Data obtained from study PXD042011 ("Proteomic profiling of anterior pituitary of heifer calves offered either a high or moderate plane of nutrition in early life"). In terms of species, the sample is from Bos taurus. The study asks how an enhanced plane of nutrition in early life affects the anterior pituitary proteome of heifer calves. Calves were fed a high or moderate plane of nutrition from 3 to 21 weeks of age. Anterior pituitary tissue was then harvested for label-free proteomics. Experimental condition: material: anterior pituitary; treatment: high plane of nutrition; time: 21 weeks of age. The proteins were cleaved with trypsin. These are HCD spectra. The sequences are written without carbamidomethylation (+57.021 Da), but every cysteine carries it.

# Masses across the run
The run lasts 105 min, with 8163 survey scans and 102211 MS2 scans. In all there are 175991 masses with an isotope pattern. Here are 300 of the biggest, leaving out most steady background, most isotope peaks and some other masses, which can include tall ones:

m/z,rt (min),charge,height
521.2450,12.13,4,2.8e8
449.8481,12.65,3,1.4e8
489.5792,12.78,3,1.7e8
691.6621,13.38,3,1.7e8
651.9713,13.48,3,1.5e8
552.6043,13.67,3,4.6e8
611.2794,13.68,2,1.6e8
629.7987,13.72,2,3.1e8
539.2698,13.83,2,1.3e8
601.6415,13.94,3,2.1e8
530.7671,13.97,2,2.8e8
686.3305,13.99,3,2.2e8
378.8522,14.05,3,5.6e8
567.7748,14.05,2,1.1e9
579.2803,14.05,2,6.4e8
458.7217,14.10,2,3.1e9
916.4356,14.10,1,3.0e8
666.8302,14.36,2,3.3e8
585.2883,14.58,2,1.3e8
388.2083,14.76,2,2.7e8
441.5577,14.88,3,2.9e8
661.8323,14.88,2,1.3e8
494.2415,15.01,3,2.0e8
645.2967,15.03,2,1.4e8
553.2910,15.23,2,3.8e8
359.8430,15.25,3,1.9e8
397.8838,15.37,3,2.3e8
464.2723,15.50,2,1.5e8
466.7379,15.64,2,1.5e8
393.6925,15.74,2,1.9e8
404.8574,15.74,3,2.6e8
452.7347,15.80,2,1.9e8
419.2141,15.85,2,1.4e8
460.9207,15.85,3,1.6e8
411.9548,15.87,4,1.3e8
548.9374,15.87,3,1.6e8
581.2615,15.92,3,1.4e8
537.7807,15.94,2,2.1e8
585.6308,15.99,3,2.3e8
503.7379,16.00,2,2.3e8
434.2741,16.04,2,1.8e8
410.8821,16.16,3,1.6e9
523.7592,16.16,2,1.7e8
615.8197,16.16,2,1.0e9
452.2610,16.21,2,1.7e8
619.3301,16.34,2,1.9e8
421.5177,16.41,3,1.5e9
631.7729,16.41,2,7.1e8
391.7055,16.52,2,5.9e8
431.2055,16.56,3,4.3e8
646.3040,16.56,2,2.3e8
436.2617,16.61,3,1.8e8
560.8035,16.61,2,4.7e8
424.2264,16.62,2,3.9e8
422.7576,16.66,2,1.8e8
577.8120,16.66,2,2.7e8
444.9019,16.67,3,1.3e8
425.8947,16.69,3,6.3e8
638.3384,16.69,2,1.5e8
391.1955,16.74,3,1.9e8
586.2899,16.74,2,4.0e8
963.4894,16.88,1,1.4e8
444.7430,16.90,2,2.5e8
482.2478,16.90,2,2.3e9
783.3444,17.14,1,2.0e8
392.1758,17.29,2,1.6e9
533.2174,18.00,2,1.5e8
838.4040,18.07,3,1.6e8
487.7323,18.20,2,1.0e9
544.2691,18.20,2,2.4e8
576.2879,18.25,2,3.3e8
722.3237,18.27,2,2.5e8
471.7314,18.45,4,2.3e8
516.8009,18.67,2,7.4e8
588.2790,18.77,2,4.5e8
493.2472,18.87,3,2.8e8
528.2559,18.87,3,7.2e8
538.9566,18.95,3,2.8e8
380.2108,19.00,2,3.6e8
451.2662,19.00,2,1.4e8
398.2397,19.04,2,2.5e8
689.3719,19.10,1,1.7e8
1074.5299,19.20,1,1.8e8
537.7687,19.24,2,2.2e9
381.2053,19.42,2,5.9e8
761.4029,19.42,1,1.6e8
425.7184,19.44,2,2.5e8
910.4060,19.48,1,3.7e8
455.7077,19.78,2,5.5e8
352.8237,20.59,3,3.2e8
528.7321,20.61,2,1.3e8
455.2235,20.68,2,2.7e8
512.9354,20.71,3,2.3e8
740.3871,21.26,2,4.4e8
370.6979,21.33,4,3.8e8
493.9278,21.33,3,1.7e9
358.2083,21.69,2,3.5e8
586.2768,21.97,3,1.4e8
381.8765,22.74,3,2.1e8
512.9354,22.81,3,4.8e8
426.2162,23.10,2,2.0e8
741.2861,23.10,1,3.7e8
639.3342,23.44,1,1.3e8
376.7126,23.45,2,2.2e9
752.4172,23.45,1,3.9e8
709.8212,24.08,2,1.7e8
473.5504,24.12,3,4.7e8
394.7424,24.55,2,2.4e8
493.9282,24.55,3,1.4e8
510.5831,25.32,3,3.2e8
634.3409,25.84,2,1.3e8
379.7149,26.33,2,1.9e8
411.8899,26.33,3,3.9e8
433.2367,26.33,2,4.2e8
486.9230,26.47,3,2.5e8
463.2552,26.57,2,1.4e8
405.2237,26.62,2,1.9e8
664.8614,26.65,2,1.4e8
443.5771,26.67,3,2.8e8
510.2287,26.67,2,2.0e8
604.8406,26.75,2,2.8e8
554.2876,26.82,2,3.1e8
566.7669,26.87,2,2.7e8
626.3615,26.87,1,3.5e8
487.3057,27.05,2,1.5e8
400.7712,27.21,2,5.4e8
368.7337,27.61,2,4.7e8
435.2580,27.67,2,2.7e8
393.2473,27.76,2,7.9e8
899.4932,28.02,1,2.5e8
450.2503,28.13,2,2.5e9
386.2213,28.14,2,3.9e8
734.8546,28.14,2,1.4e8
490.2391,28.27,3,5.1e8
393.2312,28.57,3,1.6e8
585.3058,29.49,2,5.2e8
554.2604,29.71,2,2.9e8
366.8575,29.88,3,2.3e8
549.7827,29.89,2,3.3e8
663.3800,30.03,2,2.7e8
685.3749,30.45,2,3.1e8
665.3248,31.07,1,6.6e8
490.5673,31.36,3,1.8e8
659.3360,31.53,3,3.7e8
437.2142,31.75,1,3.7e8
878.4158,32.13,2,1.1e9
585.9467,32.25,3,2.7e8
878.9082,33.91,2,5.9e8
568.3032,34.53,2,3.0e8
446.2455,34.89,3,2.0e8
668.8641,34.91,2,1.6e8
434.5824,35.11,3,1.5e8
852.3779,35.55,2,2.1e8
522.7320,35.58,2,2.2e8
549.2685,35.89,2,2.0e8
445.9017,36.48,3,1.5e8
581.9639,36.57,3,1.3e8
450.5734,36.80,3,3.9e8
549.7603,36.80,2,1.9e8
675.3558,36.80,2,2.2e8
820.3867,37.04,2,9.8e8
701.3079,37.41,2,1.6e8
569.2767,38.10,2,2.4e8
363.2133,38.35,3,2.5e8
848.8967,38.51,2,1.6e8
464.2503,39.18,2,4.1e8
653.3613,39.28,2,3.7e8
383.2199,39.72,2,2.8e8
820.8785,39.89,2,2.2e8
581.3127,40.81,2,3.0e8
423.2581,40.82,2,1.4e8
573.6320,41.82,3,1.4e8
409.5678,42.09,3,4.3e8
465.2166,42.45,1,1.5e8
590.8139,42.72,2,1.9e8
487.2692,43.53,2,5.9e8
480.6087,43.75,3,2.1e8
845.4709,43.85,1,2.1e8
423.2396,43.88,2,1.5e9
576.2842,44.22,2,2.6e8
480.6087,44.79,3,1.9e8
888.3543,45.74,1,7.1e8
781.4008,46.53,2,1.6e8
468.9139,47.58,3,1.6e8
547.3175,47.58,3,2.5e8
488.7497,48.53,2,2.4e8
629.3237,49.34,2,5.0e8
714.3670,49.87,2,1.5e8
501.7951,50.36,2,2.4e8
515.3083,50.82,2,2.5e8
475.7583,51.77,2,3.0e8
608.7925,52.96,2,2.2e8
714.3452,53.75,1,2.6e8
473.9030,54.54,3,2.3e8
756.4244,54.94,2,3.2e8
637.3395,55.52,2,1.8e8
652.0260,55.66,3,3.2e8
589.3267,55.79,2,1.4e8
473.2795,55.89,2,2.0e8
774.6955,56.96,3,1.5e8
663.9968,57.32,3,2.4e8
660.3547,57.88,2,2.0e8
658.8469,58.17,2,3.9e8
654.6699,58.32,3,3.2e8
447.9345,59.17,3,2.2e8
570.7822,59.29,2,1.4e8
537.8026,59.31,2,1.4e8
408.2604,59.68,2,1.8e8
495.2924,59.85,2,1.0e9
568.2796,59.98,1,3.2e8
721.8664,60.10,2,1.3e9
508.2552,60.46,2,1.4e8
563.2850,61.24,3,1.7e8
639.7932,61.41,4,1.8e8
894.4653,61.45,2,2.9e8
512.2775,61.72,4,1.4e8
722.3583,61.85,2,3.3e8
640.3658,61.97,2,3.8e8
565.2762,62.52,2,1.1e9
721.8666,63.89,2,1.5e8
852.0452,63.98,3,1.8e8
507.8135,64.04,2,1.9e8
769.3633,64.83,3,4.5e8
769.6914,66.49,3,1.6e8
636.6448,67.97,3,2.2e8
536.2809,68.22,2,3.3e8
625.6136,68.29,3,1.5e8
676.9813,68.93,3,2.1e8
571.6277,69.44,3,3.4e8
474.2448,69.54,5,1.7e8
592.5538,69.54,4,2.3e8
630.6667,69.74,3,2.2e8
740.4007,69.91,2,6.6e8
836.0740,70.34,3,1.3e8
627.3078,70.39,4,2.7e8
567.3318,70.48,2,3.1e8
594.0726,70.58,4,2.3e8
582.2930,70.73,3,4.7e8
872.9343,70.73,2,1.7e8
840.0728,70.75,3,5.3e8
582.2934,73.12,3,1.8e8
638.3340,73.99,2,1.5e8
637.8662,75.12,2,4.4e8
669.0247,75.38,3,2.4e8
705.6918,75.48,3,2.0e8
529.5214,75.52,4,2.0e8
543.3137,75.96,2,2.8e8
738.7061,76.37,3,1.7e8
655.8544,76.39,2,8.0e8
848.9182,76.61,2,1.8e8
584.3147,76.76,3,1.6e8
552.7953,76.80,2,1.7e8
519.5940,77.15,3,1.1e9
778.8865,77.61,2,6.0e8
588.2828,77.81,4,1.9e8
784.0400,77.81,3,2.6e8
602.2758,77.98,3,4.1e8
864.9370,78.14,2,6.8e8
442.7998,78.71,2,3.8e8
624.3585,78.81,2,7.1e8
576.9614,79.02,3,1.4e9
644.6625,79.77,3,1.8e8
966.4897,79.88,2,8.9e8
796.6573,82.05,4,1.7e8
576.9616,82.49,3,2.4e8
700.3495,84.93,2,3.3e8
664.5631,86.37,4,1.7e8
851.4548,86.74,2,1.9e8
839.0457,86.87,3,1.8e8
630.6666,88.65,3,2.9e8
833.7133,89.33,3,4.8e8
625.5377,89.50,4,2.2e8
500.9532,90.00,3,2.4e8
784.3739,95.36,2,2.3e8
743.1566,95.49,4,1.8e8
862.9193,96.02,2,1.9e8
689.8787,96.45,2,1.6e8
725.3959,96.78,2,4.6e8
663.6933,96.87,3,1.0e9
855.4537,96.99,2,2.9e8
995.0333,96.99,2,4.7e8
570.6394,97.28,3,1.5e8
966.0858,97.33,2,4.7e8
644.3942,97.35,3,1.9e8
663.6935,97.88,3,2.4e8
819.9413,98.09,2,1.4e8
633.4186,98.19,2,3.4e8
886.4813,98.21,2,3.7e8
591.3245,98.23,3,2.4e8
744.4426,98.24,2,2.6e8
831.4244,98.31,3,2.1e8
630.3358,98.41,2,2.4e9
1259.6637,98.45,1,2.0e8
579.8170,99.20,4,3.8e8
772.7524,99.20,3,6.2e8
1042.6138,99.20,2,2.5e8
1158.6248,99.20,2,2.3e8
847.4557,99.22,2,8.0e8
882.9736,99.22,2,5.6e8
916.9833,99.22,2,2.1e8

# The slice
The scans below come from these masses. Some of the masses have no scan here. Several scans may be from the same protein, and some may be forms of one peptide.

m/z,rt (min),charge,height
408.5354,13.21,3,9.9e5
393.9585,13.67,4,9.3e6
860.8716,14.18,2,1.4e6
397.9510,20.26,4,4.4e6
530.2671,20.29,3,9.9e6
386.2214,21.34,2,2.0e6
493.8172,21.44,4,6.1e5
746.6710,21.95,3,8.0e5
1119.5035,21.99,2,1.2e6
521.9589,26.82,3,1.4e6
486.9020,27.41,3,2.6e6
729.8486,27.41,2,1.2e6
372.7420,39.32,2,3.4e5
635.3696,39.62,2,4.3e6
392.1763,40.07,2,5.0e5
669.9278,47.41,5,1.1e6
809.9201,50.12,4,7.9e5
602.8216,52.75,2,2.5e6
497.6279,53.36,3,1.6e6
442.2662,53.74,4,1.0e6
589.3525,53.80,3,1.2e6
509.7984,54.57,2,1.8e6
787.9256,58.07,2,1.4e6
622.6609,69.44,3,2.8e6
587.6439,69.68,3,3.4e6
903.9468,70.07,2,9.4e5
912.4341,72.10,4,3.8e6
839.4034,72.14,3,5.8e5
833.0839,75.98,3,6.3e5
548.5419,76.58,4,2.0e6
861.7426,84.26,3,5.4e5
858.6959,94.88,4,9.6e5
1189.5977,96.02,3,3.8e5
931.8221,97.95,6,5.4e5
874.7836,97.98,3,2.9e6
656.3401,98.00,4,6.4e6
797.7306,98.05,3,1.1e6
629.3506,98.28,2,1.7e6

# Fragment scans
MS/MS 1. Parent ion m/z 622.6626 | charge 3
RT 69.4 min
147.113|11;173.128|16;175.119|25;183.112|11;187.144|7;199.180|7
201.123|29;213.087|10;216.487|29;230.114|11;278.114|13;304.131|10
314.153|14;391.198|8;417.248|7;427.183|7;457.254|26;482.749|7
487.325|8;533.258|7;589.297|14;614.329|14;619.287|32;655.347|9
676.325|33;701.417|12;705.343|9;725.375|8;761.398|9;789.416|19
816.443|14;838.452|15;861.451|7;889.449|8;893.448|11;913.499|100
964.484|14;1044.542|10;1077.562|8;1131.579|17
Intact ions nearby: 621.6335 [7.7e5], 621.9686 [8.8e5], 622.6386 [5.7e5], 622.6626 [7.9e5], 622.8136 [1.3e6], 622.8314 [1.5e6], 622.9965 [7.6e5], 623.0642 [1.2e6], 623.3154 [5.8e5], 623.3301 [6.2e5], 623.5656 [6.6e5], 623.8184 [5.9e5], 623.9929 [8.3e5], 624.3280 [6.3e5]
Assignment: ERNPPLADALLSGDLER
Certainty: 90%
Source protein: DNA damage inducible 1 homolog 2 (DDI2, G3MYQ6)
Identified fragments:
y1 175.119
y3 417.248
b9 2+ 482.749
y5 589.297
y6 676.325
b14 2+ 725.375
b7-NH3 761.398
y7 789.416
b8 893.448
b9 964.484
b10 1077.562

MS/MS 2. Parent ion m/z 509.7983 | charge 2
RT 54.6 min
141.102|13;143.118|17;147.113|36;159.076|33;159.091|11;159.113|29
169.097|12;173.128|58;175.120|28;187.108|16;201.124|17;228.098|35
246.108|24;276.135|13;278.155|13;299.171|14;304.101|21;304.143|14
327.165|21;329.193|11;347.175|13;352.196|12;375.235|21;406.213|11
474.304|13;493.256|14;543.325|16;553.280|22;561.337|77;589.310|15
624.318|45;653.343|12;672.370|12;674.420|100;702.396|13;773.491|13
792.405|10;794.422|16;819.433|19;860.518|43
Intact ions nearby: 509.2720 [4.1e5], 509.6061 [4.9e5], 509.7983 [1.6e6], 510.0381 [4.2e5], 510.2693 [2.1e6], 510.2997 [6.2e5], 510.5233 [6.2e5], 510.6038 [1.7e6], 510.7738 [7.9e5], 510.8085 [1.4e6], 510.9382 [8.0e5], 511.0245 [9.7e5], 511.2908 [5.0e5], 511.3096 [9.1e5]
Assignment: SASVLSVISR
Certainty: 99%
Source protein: Dolichyl-diphosphooligosaccharide--protein glycosyltransferase subunit DAD1 (DAD1, Q5E9C2)
Identified fragments:
b2 159.076
SV-CO internal 159.113
SV-H2O internal 169.097
LS-CO internal 173.128
y1 175.120
SV internal 187.108
LS internal 201.124
b3-H2O 228.098
b3 246.108
b4-H2O 327.165
y3 375.235
y4 474.304
y5-H2O 543.325
y5 561.337
y6 674.420
y7 773.491
y8 860.518
Likely also present: LNHQLEGLAFQMK (3+, m/z 510.27): y1 147.113, y2 278.155, y3 406.213, b4 493.256, y4 553.280, y5 624.318, b7 792.405, y7 794.422

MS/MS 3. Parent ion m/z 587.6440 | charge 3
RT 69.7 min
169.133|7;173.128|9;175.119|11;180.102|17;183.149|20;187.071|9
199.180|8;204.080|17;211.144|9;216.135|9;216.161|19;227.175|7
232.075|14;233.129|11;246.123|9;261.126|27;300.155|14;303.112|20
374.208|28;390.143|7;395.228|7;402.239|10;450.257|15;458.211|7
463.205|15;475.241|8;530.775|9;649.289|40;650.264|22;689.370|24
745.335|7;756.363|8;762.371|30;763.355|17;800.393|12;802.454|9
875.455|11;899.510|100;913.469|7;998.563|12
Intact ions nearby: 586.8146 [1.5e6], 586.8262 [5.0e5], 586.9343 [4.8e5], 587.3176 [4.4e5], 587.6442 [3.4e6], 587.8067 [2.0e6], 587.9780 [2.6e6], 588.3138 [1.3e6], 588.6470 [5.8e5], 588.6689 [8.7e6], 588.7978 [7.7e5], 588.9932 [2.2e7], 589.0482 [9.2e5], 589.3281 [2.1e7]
Assignment: CAASPYLVPLTLHYR
Certainty: 99%
Source protein: Uridine diphosphate glucose pyrophosphatase NUDT14 (NUDT14, Q05B60)
Identified fragments:
y1 175.119
PL-CO internal 183.149
a2 204.080
PL internal 211.144
b2 232.075
PY-CO internal 233.129
PY internal 261.126
b3 303.112
PYL internal 374.208
b4 390.143
y7 2+ 450.257
y3-NH3 458.211
y3 475.241
b6 650.264
y5 689.370
b7-H2O 745.335
y6 802.454
y7 899.510
Likely also present: EGLLLWCQR (2+, m/z 587.81): b2 187.071, b3 300.155, y3 463.205, y4 649.289, y5 762.371, y6 875.455

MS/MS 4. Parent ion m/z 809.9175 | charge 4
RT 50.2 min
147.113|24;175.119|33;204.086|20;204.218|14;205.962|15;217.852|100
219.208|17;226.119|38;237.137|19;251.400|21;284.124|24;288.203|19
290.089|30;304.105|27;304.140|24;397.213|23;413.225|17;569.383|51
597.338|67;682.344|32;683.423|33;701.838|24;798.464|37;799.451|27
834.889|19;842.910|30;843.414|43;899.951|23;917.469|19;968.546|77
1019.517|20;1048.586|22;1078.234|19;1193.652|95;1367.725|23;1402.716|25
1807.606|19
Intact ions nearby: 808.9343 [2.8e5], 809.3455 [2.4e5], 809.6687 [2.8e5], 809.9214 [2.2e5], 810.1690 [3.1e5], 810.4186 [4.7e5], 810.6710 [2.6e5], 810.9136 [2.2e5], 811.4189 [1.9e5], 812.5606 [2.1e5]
Assignment: QRQPPGVQQ(deam)SHSAPGEIASSPQGLDNPALLR
Certainty: 35%
Not ruled out: QRQPPGVQ(deam)QSHSAPGEIASSPQGLDNPALLR (prob. 35%); QRQ(deam)PPGVQQSHSAPGEIASSPQGLDNPALLR (prob. 5%)
Same sequence; the site is what is uncertain.
Source protein: DNA damage inducible 1 homolog 2 (DDI2, G3MYQ6), if the peptide is right
Identified fragments (top candidate):
y1 175.119
QP internal 226.119
PGE internal 284.124
y2 288.203
b3 413.225
y5 569.383
y11 2+ 597.338
y6 683.423
b13 2+ 701.838
b16-NH3 2+ 834.889
b16 2+ 843.414
b17 2+ 899.951
y9 968.546
y11 1193.652
y13 1367.725

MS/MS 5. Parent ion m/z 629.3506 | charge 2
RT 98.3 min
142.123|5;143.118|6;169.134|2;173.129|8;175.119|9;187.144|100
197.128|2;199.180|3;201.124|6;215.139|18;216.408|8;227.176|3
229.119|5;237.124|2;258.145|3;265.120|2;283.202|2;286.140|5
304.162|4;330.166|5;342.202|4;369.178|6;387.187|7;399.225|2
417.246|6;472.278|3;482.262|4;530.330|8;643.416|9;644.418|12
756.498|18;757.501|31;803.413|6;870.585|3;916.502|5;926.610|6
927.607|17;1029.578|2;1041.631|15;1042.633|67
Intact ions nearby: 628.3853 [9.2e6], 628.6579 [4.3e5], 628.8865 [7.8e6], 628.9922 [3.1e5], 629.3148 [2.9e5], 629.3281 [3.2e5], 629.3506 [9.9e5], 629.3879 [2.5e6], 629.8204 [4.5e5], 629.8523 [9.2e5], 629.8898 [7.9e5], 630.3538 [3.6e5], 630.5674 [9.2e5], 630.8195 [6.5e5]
Assignment: LDILDALDEIK
Certainty: 80%
Not ruled out: DLLEVADILEK (prob. 10%)
The evidence is split between these peptides.
Source protein: Adenylosuccinate synthetase isozyme 1 (ADSS1, A5PJR4), if the peptide is right
Identified fragments (top candidate):
a2 201.124
b2 229.119
b3 342.202
y7 803.413
y8 916.502
y9 1029.578
Likely also present: TIDGILLLIER (2+, m/z 628.39): y1 175.119, b2 215.139, y2 304.162, b3 330.166, b4 387.187, y3 417.246, y4 530.330, y5 643.416, y6 756.498, y9 1041.631

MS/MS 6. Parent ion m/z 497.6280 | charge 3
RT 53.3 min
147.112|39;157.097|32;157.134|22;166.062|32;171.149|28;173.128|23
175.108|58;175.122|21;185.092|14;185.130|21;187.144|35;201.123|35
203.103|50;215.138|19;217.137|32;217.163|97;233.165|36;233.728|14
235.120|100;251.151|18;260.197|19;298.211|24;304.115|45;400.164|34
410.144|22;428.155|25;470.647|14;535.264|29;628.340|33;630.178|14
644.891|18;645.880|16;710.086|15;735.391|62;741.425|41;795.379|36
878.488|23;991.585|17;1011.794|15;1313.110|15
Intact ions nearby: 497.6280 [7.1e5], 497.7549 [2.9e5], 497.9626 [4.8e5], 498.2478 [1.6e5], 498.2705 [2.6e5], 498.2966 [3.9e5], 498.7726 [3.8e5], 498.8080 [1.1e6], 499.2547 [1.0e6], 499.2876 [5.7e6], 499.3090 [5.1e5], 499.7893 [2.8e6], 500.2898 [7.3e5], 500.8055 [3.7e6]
Assignment: TTLALLHLSSGHLK
Certainty: 99%
Source protein: ER membrane protein complex subunit 1 (EMC1, A0A3Q1M901)
Identified fragments:
y1 147.112
a2 175.108
b2-H2O 185.092
b2 203.103
y2 260.197
LAL internal 298.211
y6 628.340
y12 2+ 644.891
y7 741.425
y8 878.488

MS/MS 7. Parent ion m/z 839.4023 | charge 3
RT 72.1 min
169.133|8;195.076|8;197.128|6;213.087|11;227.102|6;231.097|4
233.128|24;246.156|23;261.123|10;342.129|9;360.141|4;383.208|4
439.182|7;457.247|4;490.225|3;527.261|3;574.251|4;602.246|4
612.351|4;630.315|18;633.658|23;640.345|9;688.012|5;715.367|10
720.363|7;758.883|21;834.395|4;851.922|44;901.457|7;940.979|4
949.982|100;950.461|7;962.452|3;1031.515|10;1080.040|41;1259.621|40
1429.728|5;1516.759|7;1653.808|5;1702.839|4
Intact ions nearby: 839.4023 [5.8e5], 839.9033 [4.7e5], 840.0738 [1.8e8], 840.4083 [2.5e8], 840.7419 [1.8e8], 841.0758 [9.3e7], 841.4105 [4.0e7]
Assignment: QAYGDVEVHM(ox)KDTNKSSAYTVR via the M+1 peak
Certainty: 35%
Source protein: Receptor-type tyrosine-protein phosphatase C (PTPRC, A0AAA9S9Q3), if the peptide is right
Identified fragments:
y13 2+ 758.883
y13 1516.759
y14 1653.808

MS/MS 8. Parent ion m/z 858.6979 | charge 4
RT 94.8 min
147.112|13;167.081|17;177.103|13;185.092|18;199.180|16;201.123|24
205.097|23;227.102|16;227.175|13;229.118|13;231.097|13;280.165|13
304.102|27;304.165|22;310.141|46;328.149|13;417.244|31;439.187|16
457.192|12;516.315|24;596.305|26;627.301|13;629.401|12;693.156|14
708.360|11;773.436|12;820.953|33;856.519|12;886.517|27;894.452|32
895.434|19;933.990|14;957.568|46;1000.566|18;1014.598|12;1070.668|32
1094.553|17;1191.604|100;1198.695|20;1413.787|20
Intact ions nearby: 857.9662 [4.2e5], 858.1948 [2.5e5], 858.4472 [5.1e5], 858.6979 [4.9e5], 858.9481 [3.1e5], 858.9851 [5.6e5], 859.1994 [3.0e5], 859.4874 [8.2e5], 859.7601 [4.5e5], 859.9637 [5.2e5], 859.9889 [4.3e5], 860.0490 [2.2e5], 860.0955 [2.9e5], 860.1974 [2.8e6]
Assignment: RLNIFELKPVTEEAPETEAAPSLWDVEFAK via the M+2 peak
Certainty: 90%
Source protein: Small ribosomal subunit protein mS31 (MRPS31, P82925)
Identified fragments:
y1 147.112
y2-NH3 201.123
PET-H2O internal 310.141
PET internal 328.149
PETE internal 457.192
y10 2+ 596.305
PVTEEA internal 627.301
y6 708.360
b6 773.436
b14 2+ 820.953
b7 886.517
y16 2+ 895.434
b16 2+ 933.990
b8 1014.598
y9 1094.553
y10 1191.604

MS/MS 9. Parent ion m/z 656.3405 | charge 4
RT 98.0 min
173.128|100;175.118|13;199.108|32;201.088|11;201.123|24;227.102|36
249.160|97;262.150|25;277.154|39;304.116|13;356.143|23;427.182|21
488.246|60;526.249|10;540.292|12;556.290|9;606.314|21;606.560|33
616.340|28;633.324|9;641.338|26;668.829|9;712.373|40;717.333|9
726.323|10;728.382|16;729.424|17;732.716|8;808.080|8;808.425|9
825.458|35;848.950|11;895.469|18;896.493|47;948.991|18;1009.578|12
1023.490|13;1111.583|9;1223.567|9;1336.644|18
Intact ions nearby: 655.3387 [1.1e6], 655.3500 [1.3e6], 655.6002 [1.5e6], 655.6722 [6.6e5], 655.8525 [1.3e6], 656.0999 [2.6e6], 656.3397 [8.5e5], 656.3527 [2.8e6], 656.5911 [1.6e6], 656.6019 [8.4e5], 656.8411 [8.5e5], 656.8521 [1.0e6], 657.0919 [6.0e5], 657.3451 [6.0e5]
Assignment: SLPEEAVAEIQHAEEFLIKPESR
Certainty: 90%
Source protein: H/ACA ribonucleoprotein complex subunit DKC1 (DKC1, A7YWH5)
Identified fragments:
a2 173.128
y1 175.118
b2 201.123
y2 262.150
PEE internal 356.143
PEEA internal 427.182
y4 488.246
PEEAV internal 526.249
y21 4+ 606.314
y21 4+ M+1 606.560
y5 616.340
b19 3+ 712.373
y12 2+ 728.382
y6 729.424
y19 3+ 732.716
y21 3+ 808.080
y14 2+ 848.950
y16 2+ 948.991

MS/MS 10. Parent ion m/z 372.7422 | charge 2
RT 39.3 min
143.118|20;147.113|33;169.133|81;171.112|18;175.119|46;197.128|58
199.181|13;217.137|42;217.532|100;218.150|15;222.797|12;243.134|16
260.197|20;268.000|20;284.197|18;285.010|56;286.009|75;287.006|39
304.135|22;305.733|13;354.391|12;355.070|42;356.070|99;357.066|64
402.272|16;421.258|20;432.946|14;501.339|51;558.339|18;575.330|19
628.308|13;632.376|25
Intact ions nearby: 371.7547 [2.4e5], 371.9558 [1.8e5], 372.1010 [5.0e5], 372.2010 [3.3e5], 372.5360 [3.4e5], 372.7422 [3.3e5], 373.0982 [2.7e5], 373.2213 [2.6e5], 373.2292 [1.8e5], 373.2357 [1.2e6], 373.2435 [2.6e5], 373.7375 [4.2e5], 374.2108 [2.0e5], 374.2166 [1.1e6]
Assignment: unassigned

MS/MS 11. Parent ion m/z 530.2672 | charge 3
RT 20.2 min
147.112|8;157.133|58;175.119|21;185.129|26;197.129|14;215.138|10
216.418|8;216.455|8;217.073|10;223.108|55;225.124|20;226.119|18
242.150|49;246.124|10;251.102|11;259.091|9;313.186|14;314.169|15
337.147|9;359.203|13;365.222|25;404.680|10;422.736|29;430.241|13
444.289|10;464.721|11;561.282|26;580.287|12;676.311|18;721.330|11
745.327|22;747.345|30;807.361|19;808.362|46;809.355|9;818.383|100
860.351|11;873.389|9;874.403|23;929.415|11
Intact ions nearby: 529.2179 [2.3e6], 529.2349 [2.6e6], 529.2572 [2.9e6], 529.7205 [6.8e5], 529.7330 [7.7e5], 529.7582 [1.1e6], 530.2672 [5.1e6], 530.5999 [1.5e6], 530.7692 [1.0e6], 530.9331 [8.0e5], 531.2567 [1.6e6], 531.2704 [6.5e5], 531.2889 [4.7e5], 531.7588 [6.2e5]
Assignment: SWRGEEDRELVGR
Certainty: 90%
Source protein: Pre-B-cell leukemia transcription factor-interacting protein 1 (PBXIP1, A6QLY7)
Identified fragments:
y1 175.119
a2 246.124
y6 2+ 365.222
y7 2+ 422.736
y4 444.289
y10 2+ 580.287
b6 745.327
b7 860.351

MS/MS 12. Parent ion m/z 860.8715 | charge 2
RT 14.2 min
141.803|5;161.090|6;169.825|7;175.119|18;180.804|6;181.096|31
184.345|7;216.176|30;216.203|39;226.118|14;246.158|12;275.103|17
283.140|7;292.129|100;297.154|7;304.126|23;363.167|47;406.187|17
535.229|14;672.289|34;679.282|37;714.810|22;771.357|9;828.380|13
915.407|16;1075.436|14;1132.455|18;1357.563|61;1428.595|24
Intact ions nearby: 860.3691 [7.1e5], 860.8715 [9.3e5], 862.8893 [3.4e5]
Assignment: YQAPQGCSGVHECAR via the M+1 peak
Certainty: 99%
Source protein: Pre-B-cell leukemia transcription factor-interacting protein 1 (PBXIP1, A6QLY7)
Identified fragments:
y1 175.119
PQ internal 226.118
y2 246.158
b2-NH3 275.103
PQG internal 283.140
b2 292.129
QAP internal 297.154
b3 363.167
y3 406.187
y4 535.229
y5 672.289
y12 2+ 679.282
y13 2+ 714.810
y6 771.357
y7 828.380
y8 915.407
y9 1075.436
y10 1132.455
y12 1357.563
y13 1428.595

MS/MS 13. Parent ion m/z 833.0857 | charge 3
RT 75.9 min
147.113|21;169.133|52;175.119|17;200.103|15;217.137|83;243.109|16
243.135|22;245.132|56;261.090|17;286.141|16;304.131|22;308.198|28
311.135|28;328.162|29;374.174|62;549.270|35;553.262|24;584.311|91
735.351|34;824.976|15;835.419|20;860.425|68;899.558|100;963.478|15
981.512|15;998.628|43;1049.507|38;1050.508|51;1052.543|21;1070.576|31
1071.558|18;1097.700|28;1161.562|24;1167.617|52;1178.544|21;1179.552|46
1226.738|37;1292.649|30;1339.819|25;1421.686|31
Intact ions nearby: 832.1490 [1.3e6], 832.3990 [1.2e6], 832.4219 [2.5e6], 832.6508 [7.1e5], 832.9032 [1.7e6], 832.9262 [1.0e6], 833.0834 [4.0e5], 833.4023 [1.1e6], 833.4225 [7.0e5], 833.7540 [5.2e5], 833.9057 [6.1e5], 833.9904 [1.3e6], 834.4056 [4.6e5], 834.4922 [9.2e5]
Assignment: EGVIEAGSFQGSPAPPLPSVMSPSR
Certainty: 60%
Source protein: ADP ribosylation factor interacting protein 1 (ARFIP1, A0AAA9SPQ2), if the peptide is right
Identified fragments:
y1 175.119
b3 286.141
PPL internal 308.198
y11 2+ 584.311
y8 860.425
y10-H2O 1052.543
y10 1070.576
y11 1167.617
Likely also present: LMELESQVWCLEK (2+, m/z 832.91): y1 147.113, b2 245.132, b3 374.174, y4 549.270, y5 735.351, y8 1049.507, y9 1178.544

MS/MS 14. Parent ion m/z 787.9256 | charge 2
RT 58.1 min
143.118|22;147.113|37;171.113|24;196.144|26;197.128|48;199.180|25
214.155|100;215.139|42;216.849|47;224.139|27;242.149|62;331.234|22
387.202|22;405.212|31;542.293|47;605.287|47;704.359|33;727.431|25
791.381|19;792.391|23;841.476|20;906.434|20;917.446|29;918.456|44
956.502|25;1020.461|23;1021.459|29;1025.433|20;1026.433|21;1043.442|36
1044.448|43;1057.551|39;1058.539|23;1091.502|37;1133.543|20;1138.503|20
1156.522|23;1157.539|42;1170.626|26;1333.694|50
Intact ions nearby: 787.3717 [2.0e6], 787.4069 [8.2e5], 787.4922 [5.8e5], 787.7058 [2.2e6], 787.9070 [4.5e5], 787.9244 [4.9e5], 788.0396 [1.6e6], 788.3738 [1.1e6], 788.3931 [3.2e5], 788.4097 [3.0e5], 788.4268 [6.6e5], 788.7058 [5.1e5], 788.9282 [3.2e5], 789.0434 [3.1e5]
Assignment: QIYLTDNPEAVAIK
Certainty: 99%
Source protein: DCC-interacting protein 13-beta (APPL2, Q1RMW4)
Identified fragments:
y1 147.113
a2 214.155
b2-H2O 224.139
b2 242.149
y3 331.234
b3-H2O 387.202
b3 405.212
y7 727.431
y8 841.476
y9 956.502
y10 1057.551
y11 1170.626
y12 1333.694
Likely also present: ELTDGHFENILADNSVNDQTK (3+, m/z 787.37): y5 605.287, y6 704.359, y9 1020.461, b9 1043.442, b10 1156.522

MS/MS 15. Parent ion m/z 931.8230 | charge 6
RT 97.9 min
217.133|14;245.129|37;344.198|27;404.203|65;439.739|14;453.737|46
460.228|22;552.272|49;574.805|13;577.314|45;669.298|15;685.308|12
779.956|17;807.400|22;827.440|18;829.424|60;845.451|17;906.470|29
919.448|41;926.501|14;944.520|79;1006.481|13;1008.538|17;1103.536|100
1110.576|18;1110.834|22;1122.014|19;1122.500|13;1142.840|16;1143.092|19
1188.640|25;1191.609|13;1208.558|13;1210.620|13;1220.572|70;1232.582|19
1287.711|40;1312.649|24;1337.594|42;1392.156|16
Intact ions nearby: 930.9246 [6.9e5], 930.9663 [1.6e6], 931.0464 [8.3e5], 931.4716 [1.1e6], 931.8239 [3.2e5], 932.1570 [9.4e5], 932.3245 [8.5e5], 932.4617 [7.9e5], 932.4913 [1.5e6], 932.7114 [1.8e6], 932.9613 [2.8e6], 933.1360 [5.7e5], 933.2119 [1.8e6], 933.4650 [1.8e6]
Assignment: no confident match
Some peaks fit a peptide that may have been co-isolated: KIGYNPATVPFVPISGWHGDNMLEPSPNMPWFK (4+, m/z 932.46): y4 577.314, b8 845.451, y7 919.448, b9 944.520, y8 1006.481, y9 1103.536, b11 1188.640, y10 1232.582, b12 1287.711

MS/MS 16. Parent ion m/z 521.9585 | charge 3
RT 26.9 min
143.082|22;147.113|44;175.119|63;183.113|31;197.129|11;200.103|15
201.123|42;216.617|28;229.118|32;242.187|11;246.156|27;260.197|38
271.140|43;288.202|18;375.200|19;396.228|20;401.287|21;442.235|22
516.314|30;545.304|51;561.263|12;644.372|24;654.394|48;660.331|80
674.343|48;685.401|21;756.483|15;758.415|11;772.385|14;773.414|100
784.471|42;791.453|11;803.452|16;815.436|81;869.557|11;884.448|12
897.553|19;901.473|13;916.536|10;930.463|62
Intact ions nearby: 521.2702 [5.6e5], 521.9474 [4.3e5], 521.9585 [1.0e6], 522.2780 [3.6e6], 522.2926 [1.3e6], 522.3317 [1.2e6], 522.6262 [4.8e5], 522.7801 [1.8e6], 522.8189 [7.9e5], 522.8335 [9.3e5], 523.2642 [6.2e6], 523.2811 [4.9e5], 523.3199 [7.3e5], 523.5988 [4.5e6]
Assignment: VREVVAHVLEQER
Certainty: 99%
Source protein: Protein PML (PML, A0A3Q1M8R6)
Identified fragments:
y1 175.119
y3 2+ 216.617
b7 2+ 396.228
y4 561.263
b6 654.394
y5 674.343
y6 773.414
b7 791.453
Likely also present: AAQLDGLEAR (2+, m/z 522.28): b2 143.082, y2 246.156, b3 271.140, y3 375.200, y5 545.304, y6 660.331, y8 901.473

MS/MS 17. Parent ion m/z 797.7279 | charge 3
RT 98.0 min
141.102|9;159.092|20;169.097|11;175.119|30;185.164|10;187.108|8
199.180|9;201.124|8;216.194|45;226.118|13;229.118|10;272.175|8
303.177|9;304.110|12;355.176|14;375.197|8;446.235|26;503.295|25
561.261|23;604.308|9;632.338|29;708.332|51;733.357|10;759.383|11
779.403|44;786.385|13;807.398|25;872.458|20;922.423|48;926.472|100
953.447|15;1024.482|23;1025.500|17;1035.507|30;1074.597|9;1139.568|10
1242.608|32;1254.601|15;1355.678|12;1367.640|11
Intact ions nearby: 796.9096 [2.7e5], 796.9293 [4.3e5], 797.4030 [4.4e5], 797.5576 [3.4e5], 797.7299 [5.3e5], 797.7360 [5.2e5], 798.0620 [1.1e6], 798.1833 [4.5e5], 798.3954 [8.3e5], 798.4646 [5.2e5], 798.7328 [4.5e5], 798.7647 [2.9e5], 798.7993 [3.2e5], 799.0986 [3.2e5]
Assignment: APWPSGAGTQALDNVFFESLQR
Certainty: 99%
Source protein: Protein PML (PML, A0A3Q1M8R6)
Identified fragments:
a2 141.102
immonium W 159.092
b2 169.097
y1 175.119
SL internal 201.124
LD internal 229.118
y2 303.177
b3 355.176
y4 503.295
y5 632.338
y6 779.403
y7 926.472
b10 953.447
b11 1024.482
y10 1254.601

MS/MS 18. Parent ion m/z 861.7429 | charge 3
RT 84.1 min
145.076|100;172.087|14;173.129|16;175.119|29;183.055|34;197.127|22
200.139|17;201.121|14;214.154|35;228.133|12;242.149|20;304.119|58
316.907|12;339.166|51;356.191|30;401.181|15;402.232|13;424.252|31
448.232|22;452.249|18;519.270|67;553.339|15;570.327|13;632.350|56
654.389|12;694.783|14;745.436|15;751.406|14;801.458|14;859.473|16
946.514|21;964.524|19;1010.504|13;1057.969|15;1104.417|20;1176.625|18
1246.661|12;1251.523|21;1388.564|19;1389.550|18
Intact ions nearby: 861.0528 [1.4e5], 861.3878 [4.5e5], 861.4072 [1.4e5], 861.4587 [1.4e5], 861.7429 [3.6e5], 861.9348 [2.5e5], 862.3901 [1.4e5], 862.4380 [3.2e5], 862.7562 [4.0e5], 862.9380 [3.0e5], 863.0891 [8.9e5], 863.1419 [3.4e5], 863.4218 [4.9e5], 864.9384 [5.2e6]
Assignment: unidentified

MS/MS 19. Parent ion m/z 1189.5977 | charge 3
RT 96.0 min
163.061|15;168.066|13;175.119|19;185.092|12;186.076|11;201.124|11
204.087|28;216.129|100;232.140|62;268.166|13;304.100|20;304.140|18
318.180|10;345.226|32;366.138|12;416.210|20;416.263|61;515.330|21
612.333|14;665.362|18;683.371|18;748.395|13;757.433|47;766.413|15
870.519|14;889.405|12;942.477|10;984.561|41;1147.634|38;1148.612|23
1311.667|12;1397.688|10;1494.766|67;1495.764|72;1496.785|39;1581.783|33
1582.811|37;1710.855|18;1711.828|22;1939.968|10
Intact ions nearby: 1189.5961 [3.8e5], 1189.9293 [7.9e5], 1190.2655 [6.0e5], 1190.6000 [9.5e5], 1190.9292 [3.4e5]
Assignment: VSQTPVATASGPNFSLADLESPSYYNINQVALGR
Certainty: 90%
Source protein: Nuclear factor 1 (NFIX, A0A3Q1MIF8)
Identified fragments:
y1 175.119
SP internal 185.092
SL internal 201.124
y2 232.140
PVA internal 268.166
y3 345.226
b4 416.210
y4 416.263
y5 515.330
b6 612.333
b7-H2O 665.362
b7 683.371
y7 757.433
b8-H2O 766.413
y8 870.519
b10 942.477
y9 984.561
y10 1147.634
y13 1494.766
y13 M+1 1495.764
y14 1581.783
y15 1710.855

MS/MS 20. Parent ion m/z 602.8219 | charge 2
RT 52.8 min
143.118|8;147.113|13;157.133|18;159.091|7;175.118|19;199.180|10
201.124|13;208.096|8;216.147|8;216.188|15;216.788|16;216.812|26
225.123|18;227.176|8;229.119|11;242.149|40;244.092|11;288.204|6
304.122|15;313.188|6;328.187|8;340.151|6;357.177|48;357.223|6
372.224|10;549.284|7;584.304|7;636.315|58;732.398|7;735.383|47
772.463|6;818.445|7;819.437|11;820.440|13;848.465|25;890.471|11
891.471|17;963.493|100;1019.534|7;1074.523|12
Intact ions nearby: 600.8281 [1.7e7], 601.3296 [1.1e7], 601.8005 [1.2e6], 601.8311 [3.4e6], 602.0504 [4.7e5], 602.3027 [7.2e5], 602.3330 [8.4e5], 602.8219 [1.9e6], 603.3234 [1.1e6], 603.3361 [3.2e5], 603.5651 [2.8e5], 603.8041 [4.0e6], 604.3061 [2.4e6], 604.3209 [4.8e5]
Assignment: LQDLVSCITR
Certainty: 99%
Source protein: Protein PML (PML, A0A3Q1M8R6)
Identified fragments:
y1 175.118
DL-CO internal 201.124
b2-NH3 225.123
DL internal 229.119
b2 242.149
QD internal 244.092
DLV internal 328.187
b3-NH3 340.151
b3 357.177
y3-NH3 372.224
y4 549.284
y5 636.315
y6 735.383
y7 848.465
y8 963.493
y9-NH3 1074.523

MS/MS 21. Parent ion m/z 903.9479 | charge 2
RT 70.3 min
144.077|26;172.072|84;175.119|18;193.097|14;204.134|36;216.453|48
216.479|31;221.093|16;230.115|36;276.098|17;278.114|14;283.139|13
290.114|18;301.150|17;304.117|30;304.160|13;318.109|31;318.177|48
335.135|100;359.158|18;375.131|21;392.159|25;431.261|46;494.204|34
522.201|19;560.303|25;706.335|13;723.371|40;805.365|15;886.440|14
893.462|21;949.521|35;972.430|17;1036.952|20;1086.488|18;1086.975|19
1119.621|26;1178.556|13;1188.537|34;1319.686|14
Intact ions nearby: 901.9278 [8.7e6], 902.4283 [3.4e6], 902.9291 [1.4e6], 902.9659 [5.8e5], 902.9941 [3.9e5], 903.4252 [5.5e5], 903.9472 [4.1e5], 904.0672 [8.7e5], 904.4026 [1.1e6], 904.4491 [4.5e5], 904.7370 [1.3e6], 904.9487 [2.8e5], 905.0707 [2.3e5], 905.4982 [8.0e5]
Assignment: TQEEAEGILQQYIER
Certainty: 99%
Source protein: LIM and calponin homology domains 1 (LIMCH1, A0A3Q1MRR5)
Identified fragments:
y1 175.119
b2 230.115
y2 304.160
b3 359.158
y9 2+ 560.303
y7 949.521
y9 1119.621
y11 1319.686

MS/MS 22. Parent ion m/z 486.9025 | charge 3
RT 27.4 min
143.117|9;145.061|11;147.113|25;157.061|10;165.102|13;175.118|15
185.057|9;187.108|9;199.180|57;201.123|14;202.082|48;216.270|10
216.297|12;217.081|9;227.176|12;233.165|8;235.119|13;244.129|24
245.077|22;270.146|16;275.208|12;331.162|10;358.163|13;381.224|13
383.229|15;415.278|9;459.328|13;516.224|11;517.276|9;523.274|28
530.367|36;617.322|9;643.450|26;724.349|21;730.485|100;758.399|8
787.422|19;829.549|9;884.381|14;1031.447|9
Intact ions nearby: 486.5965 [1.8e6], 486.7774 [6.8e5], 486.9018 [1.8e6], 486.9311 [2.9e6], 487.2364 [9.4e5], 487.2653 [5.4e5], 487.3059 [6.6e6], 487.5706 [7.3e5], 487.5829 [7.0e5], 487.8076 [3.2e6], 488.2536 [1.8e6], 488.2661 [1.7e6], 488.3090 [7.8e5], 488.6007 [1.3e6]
Assignment: SNIIFCSNPNHR
Certainty: 99%
Source protein: Protein PML (PML, A0A3Q1M8R6)
Identified fragments:
y1 175.118
b2-NH3 185.057
b2 202.082
y8 2+ 516.224
y4 523.274
y6 724.349
y7 884.381
y8 1031.447
Likely also present: SGVSLAALKK (2+, m/z 487.31): b2 145.061, y1 147.113, b3 244.129, y2 275.208, b4 331.162, y4 459.328, y5 530.367, y6 643.450, y7 730.485, y8 829.549

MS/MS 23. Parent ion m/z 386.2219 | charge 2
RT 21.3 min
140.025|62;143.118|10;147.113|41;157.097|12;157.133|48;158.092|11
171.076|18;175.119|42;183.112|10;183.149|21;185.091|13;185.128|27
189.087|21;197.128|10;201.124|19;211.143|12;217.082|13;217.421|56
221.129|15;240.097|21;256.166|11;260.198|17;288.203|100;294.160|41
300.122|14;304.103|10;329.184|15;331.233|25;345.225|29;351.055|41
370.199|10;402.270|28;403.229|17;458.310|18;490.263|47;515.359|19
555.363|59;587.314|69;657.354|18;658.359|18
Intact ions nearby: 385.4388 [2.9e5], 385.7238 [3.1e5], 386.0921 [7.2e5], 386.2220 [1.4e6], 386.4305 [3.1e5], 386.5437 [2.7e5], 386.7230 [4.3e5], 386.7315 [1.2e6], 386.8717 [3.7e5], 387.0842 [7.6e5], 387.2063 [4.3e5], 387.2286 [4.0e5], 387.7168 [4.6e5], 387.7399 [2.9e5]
Assignment: LAPSDLR
Certainty: 99%
Source protein: Uridine diphosphate glucose pyrophosphatase NUDT14 (NUDT14, Q05B60)
Identified fragments:
a2 157.133
y1-NH3 158.092
y1 175.119
b2 185.128
y2 288.203
y5 2+ 294.160
y3 403.229
y4 490.263
y5 587.314
y6 658.359

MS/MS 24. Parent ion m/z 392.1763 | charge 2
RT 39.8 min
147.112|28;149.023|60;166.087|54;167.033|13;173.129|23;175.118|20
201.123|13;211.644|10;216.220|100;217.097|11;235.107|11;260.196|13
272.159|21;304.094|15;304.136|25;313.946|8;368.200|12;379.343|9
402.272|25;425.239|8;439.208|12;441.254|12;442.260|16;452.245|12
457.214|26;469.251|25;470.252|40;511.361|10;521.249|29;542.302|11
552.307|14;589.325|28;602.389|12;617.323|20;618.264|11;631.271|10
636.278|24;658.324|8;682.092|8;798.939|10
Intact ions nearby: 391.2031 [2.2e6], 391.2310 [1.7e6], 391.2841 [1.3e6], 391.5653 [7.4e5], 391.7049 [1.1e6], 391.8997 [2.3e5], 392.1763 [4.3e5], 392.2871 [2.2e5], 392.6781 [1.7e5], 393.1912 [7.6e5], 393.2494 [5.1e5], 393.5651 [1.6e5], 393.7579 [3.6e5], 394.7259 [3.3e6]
Assignment: no confident match

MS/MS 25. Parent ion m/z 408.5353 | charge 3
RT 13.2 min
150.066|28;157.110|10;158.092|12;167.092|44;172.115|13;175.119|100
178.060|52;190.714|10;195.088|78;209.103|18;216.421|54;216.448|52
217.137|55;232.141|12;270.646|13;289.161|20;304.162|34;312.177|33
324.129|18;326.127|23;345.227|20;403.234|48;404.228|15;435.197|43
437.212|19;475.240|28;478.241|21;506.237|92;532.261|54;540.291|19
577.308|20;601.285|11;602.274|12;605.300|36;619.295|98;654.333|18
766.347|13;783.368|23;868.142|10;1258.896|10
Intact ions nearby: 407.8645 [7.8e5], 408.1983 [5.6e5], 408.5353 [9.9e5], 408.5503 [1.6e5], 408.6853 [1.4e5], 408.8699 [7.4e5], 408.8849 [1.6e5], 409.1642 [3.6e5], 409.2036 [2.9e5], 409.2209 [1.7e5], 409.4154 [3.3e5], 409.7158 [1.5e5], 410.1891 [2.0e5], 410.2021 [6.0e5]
Assignment: YRDAVSGYHR
Certainty: 99%
Source protein: Tetratricopeptide repeat protein 9C (TTC9C, A4IFF3)
Identified fragments:
y1-H2O 157.110
y1-NH3 158.092
y1 175.119
y2 312.177
b3 435.197
y3 475.240
a4 478.241
b4 506.237
y4 532.261
a5 577.308
y5-H2O 601.285
y5-NH3 602.274
b5 605.300
y5 619.295

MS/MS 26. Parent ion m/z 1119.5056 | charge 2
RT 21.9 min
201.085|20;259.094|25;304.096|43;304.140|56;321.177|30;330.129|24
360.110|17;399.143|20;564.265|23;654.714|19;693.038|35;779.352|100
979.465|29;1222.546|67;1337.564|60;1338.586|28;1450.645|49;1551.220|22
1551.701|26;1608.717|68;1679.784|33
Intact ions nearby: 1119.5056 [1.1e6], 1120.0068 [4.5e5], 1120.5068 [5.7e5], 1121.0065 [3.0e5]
Assignment: AAAEESAGTLDGGETVSQNESSK
Certainty: 90%
Source protein: Pre-B-cell leukemia transcription factor-interacting protein 1 (PBXIP1, A6QLY7)
Identified fragments:
AE internal 201.085
y3 321.177
AEE internal 330.129
y5 564.265
y7 779.352
y9 979.465
y12 1222.546
y13 1337.564
y14 1450.645
y15 1551.701
y16 1608.717
y17 1679.784

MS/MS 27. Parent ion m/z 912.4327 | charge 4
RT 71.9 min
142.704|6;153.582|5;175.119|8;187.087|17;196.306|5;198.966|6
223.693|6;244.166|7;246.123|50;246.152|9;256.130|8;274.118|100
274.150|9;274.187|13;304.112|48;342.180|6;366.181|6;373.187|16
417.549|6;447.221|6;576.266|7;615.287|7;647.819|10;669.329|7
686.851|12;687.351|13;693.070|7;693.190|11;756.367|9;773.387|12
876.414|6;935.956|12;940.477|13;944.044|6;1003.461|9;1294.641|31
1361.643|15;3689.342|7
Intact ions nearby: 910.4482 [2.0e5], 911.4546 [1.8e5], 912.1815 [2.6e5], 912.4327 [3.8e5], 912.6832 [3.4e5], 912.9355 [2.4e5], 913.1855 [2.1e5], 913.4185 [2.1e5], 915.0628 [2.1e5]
Assignment: SWVNQMESQTGEASKLPYDVTPEQALSHEEVR via the M+1 peak
Certainty: 85%
Source protein: Ras GTPase-activating-like protein IQGAP1 (IQGAP1, A0A3Q1MIB0)
Identified fragments:
y1 175.119
a2 246.123
b2 274.118
y2 274.187
b3 373.187
PYDVT internal 576.266
b5 615.287
y11 2+ 647.819
y5 669.329
y6 756.367
y8 940.477
y11 1294.641

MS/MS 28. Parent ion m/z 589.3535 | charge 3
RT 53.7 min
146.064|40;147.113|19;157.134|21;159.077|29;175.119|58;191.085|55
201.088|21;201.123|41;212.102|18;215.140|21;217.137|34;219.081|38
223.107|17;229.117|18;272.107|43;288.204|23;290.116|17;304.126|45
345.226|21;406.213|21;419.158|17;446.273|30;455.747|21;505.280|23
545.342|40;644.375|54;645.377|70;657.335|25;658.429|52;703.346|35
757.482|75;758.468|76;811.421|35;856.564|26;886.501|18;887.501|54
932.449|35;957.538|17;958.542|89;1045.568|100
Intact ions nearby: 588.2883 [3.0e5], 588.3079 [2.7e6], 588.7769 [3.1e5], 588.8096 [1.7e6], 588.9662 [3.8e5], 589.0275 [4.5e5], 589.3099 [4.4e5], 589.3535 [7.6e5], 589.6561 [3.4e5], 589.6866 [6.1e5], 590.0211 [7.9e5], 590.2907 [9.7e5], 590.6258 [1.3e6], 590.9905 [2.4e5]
Assignment: YSGLRPHVVVLVATVR
Certainty: 99%
Source protein: C-1-tetrahydrofolate synthase, cytoplasmic (MTHFD1, A4FUD0)
Identified fragments:
y1 175.119
a2 223.107
b3-H2O 290.116
b7 2+ 406.213
y4 446.273
b8 2+ 455.747
b9 2+ 505.280
y5 545.342
b6-NH3 657.335
y6 658.429
y7 757.482
y14 2+ 758.468
b7 811.421
y8 856.564
Likely also present: MSAEINEIIR (2+, m/z 588.31): b2 219.081, y2 288.204, b4 419.158, y5 644.375, y7 886.501, y8 957.538

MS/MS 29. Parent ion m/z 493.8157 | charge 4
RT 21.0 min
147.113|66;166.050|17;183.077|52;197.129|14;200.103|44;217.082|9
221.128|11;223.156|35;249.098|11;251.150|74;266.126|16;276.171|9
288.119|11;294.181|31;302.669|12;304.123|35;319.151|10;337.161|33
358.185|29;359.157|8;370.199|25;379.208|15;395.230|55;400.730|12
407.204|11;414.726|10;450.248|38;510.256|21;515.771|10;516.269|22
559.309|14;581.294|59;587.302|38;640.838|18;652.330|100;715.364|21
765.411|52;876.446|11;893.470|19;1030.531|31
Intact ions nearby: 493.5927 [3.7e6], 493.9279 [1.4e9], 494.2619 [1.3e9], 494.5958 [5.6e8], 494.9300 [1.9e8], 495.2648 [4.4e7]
Assignment: unidentified
Some peaks fit a peptide that may have been co-isolated: AQHLHQLAADTFK (3+, m/z 493.93): y1 147.113, b2 200.103, y2 294.181, b3 337.161, y3 395.230, b4 450.248, y4 510.256, y5 581.294, b5 587.302, y6 652.330, b6 715.364, y7 765.411, y8 893.470, y9 1030.531

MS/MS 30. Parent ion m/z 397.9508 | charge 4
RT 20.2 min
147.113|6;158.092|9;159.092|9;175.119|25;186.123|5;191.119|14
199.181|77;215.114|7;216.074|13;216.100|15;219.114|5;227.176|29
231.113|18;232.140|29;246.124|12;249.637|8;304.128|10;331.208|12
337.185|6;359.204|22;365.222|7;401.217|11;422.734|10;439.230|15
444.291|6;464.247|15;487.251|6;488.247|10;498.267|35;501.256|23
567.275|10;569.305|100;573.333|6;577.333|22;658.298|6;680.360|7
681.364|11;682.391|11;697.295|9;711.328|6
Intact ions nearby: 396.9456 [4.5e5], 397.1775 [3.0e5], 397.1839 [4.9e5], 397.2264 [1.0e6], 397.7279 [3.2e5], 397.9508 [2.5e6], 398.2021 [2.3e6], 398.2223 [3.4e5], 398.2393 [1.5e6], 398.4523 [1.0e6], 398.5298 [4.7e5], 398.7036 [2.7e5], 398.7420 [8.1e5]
Same neutral mass as scan 11, at another charge and at about the same time. Shared peaks include that scan's y1, y4, y6 2+ and y7 2+.
Assignment: SWRGEEDRELVGR
Certainty: 99%
Source protein: Pre-B-cell leukemia transcription factor-interacting protein 1 (PBXIP1, A6QLY7)
Identified fragments:
y1-NH3 158.092
immonium W 159.092
y1 175.119
y2-NH3 215.114
y2 232.140
a2 246.124
y3 331.208
y6 2+ 365.222
y7 2+ 422.734
y11 3+ 439.230
y4 444.291
b4 487.251
y12 3+ 501.256
y5 573.333

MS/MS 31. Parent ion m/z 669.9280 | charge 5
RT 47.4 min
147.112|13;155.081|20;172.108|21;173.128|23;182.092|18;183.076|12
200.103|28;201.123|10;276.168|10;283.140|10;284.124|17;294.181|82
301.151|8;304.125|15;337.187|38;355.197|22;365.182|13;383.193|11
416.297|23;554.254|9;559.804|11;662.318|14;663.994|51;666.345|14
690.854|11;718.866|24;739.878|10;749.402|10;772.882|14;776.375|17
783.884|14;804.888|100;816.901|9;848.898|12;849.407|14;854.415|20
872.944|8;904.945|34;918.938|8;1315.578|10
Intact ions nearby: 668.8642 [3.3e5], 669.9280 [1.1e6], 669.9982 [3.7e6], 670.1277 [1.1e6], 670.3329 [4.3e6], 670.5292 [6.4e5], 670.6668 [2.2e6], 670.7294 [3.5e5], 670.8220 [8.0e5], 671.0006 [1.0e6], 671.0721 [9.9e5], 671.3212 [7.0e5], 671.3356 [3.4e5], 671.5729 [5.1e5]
Assignment: ASTRPVHQIQFDEGADDFVDREETADLRK
Certainty: 90%
Source protein: Small ribosomal subunit protein mS31 (MRPS31, P82925)
Identified fragments:
y1 147.112
b4-NH3 2+ 200.103
y3 416.297
b10 2+ 559.804
y11 2+ 666.345
b12 2+ 690.854
y12 2+ 739.878
b7 749.402
b14 2+ 783.884
y16 2+ 918.938

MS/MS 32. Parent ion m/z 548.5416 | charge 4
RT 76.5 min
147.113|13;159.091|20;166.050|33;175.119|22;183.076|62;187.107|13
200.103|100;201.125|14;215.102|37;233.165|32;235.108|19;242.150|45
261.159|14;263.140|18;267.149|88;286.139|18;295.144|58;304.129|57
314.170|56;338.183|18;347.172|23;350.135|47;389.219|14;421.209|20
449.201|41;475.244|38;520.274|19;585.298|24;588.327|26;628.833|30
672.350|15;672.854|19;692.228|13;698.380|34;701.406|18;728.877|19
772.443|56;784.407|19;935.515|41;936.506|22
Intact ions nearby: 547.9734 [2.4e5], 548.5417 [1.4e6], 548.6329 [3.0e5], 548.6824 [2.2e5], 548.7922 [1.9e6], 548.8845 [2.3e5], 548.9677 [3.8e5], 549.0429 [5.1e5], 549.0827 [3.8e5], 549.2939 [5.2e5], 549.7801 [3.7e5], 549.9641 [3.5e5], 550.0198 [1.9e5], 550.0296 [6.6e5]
Assignment: AQFFLQLSPSHYALLHYR
Certainty: 99%
Source protein: ER membrane protein complex subunit 1 (EMC1, A0A3Q1M901)
Identified fragments:
y1 175.119
b2-NH3 183.076
b2 200.103
y2 338.183
b3 347.172
FLQ internal 389.219
y3 475.244
y4 588.327
b11 2+ 628.833
y11 2+ 672.350
y11 2+ M+1 672.854
y5 701.406
y12 2+ 728.877
y6 772.443
y13-NH3 2+ 784.407
b8 935.515

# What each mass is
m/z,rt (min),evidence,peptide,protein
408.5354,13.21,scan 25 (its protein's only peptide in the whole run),YRDAVSGYHR,TTC9C (rests on one peptide)
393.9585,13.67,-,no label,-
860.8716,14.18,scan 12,YQAPQGCSGVHECAR via the M+1 peak,PBXIP1
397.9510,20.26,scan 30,SWRGEEDRELVGR,PBXIP1
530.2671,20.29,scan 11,SWRGEEDRELVGR,PBXIP1
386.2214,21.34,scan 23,LAPSDLR,NUDT14
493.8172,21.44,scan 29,no label,-
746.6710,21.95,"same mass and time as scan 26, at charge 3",AAAEESAGTLDGGETVSQNESSK,PBXIP1
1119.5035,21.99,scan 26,AAAEESAGTLDGGETVSQNESSK,PBXIP1
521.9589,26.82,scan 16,VREVVAHVLEQER,PML
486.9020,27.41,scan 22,SNIIFCSNPNHR,PML
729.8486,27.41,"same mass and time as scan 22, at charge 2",SNIIFCSNPNHR,PML
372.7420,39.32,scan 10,no label,-
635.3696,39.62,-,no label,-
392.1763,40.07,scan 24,no label,-
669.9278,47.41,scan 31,ASTRPVHQIQFDEGADDFVDREETADLRK,MRPS31
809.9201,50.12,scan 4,QRQPPGVQQ(deam)SHSAPGEIASSPQGLDNPALLR (only a guess),"DDI2, if the peptide is right"
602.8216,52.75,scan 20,LQDLVSCITR,PML
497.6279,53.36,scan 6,TTLALLHLSSGHLK,EMC1
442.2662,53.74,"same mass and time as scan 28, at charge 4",YSGLRPHVVVLVATVR,MTHFD1
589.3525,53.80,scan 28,YSGLRPHVVVLVATVR,MTHFD1
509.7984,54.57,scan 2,SASVLSVISR,DAD1
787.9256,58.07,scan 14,QIYLTDNPEAVAIK,APPL2
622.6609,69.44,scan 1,ERNPPLADALLSGDLER,DDI2
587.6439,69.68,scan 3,CAASPYLVPLTLHYR,NUDT14
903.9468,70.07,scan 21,TQEEAEGILQQYIER,LIMCH1
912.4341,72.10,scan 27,SWVNQMESQTGEASKLPYDVTPEQALSHEEVR via the M+1 peak,IQGAP1
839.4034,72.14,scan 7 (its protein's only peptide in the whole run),QAYGDVEVHM(ox)KDTNKSSAYTVR via the M+1 peak (only a guess),"PTPRC, if the peptide is right (rests on one peptide)"
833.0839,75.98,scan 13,EGVIEAGSFQGSPAPPLPSVMSPSR (uncertain),"ARFIP1, if the peptide is right"
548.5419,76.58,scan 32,AQFFLQLSPSHYALLHYR,EMC1
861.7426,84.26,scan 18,no label,-
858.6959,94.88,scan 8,RLNIFELKPVTEEAPETEAAPSLWDVEFAK via the M+2 peak,MRPS31
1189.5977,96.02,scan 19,VSQTPVATASGPNFSLADLESPSYYNINQVALGR,NFIX
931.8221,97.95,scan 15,no label,-
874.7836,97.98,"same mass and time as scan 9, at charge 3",SLPEEAVAEIQHAEEFLIKPESR,DKC1
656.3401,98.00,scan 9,SLPEEAVAEIQHAEEFLIKPESR,DKC1
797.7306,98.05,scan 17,APWPSGAGTQALDNVFFESLQR,PML
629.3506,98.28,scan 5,LDILDALDEIK (uncertain),"ADSS1, if the peptide is right"

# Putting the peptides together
- Scans 3 and 23: 2 peptides of Uridine diphosphate glucose pyrophosphatase NUDT14 (NUDT14, Q05B60). These scans cover residues 12-26 and 131-137 of its 222 residues.
- Scans 6 and 32: 2 peptides of ER membrane protein complex subunit 1 (EMC1, A0A3Q1M901). These scans cover residues 190-203 and 330-347 of its 1036 residues.
- Scans 8 and 31: 2 peptides of Small ribosomal subunit protein mS31 (MRPS31, P82925). These scans cover residues 207-235 and 246-275 of its 386 residues.
- Scans 11, 12, 26 and 30: 3 peptides of Pre-B-cell leukemia transcription factor-interacting protein 1 (PBXIP1, A6QLY7). These scans cover residues 47-69, 505-517 and 583-597 of its 727 residues.
- Scans 16, 17, 20 and 22: 4 peptides of Protein PML (PML, A0A3Q1M8R6). These scans cover residues 93-114, 184-195, 283-295 and 383-392 of its 871 residues.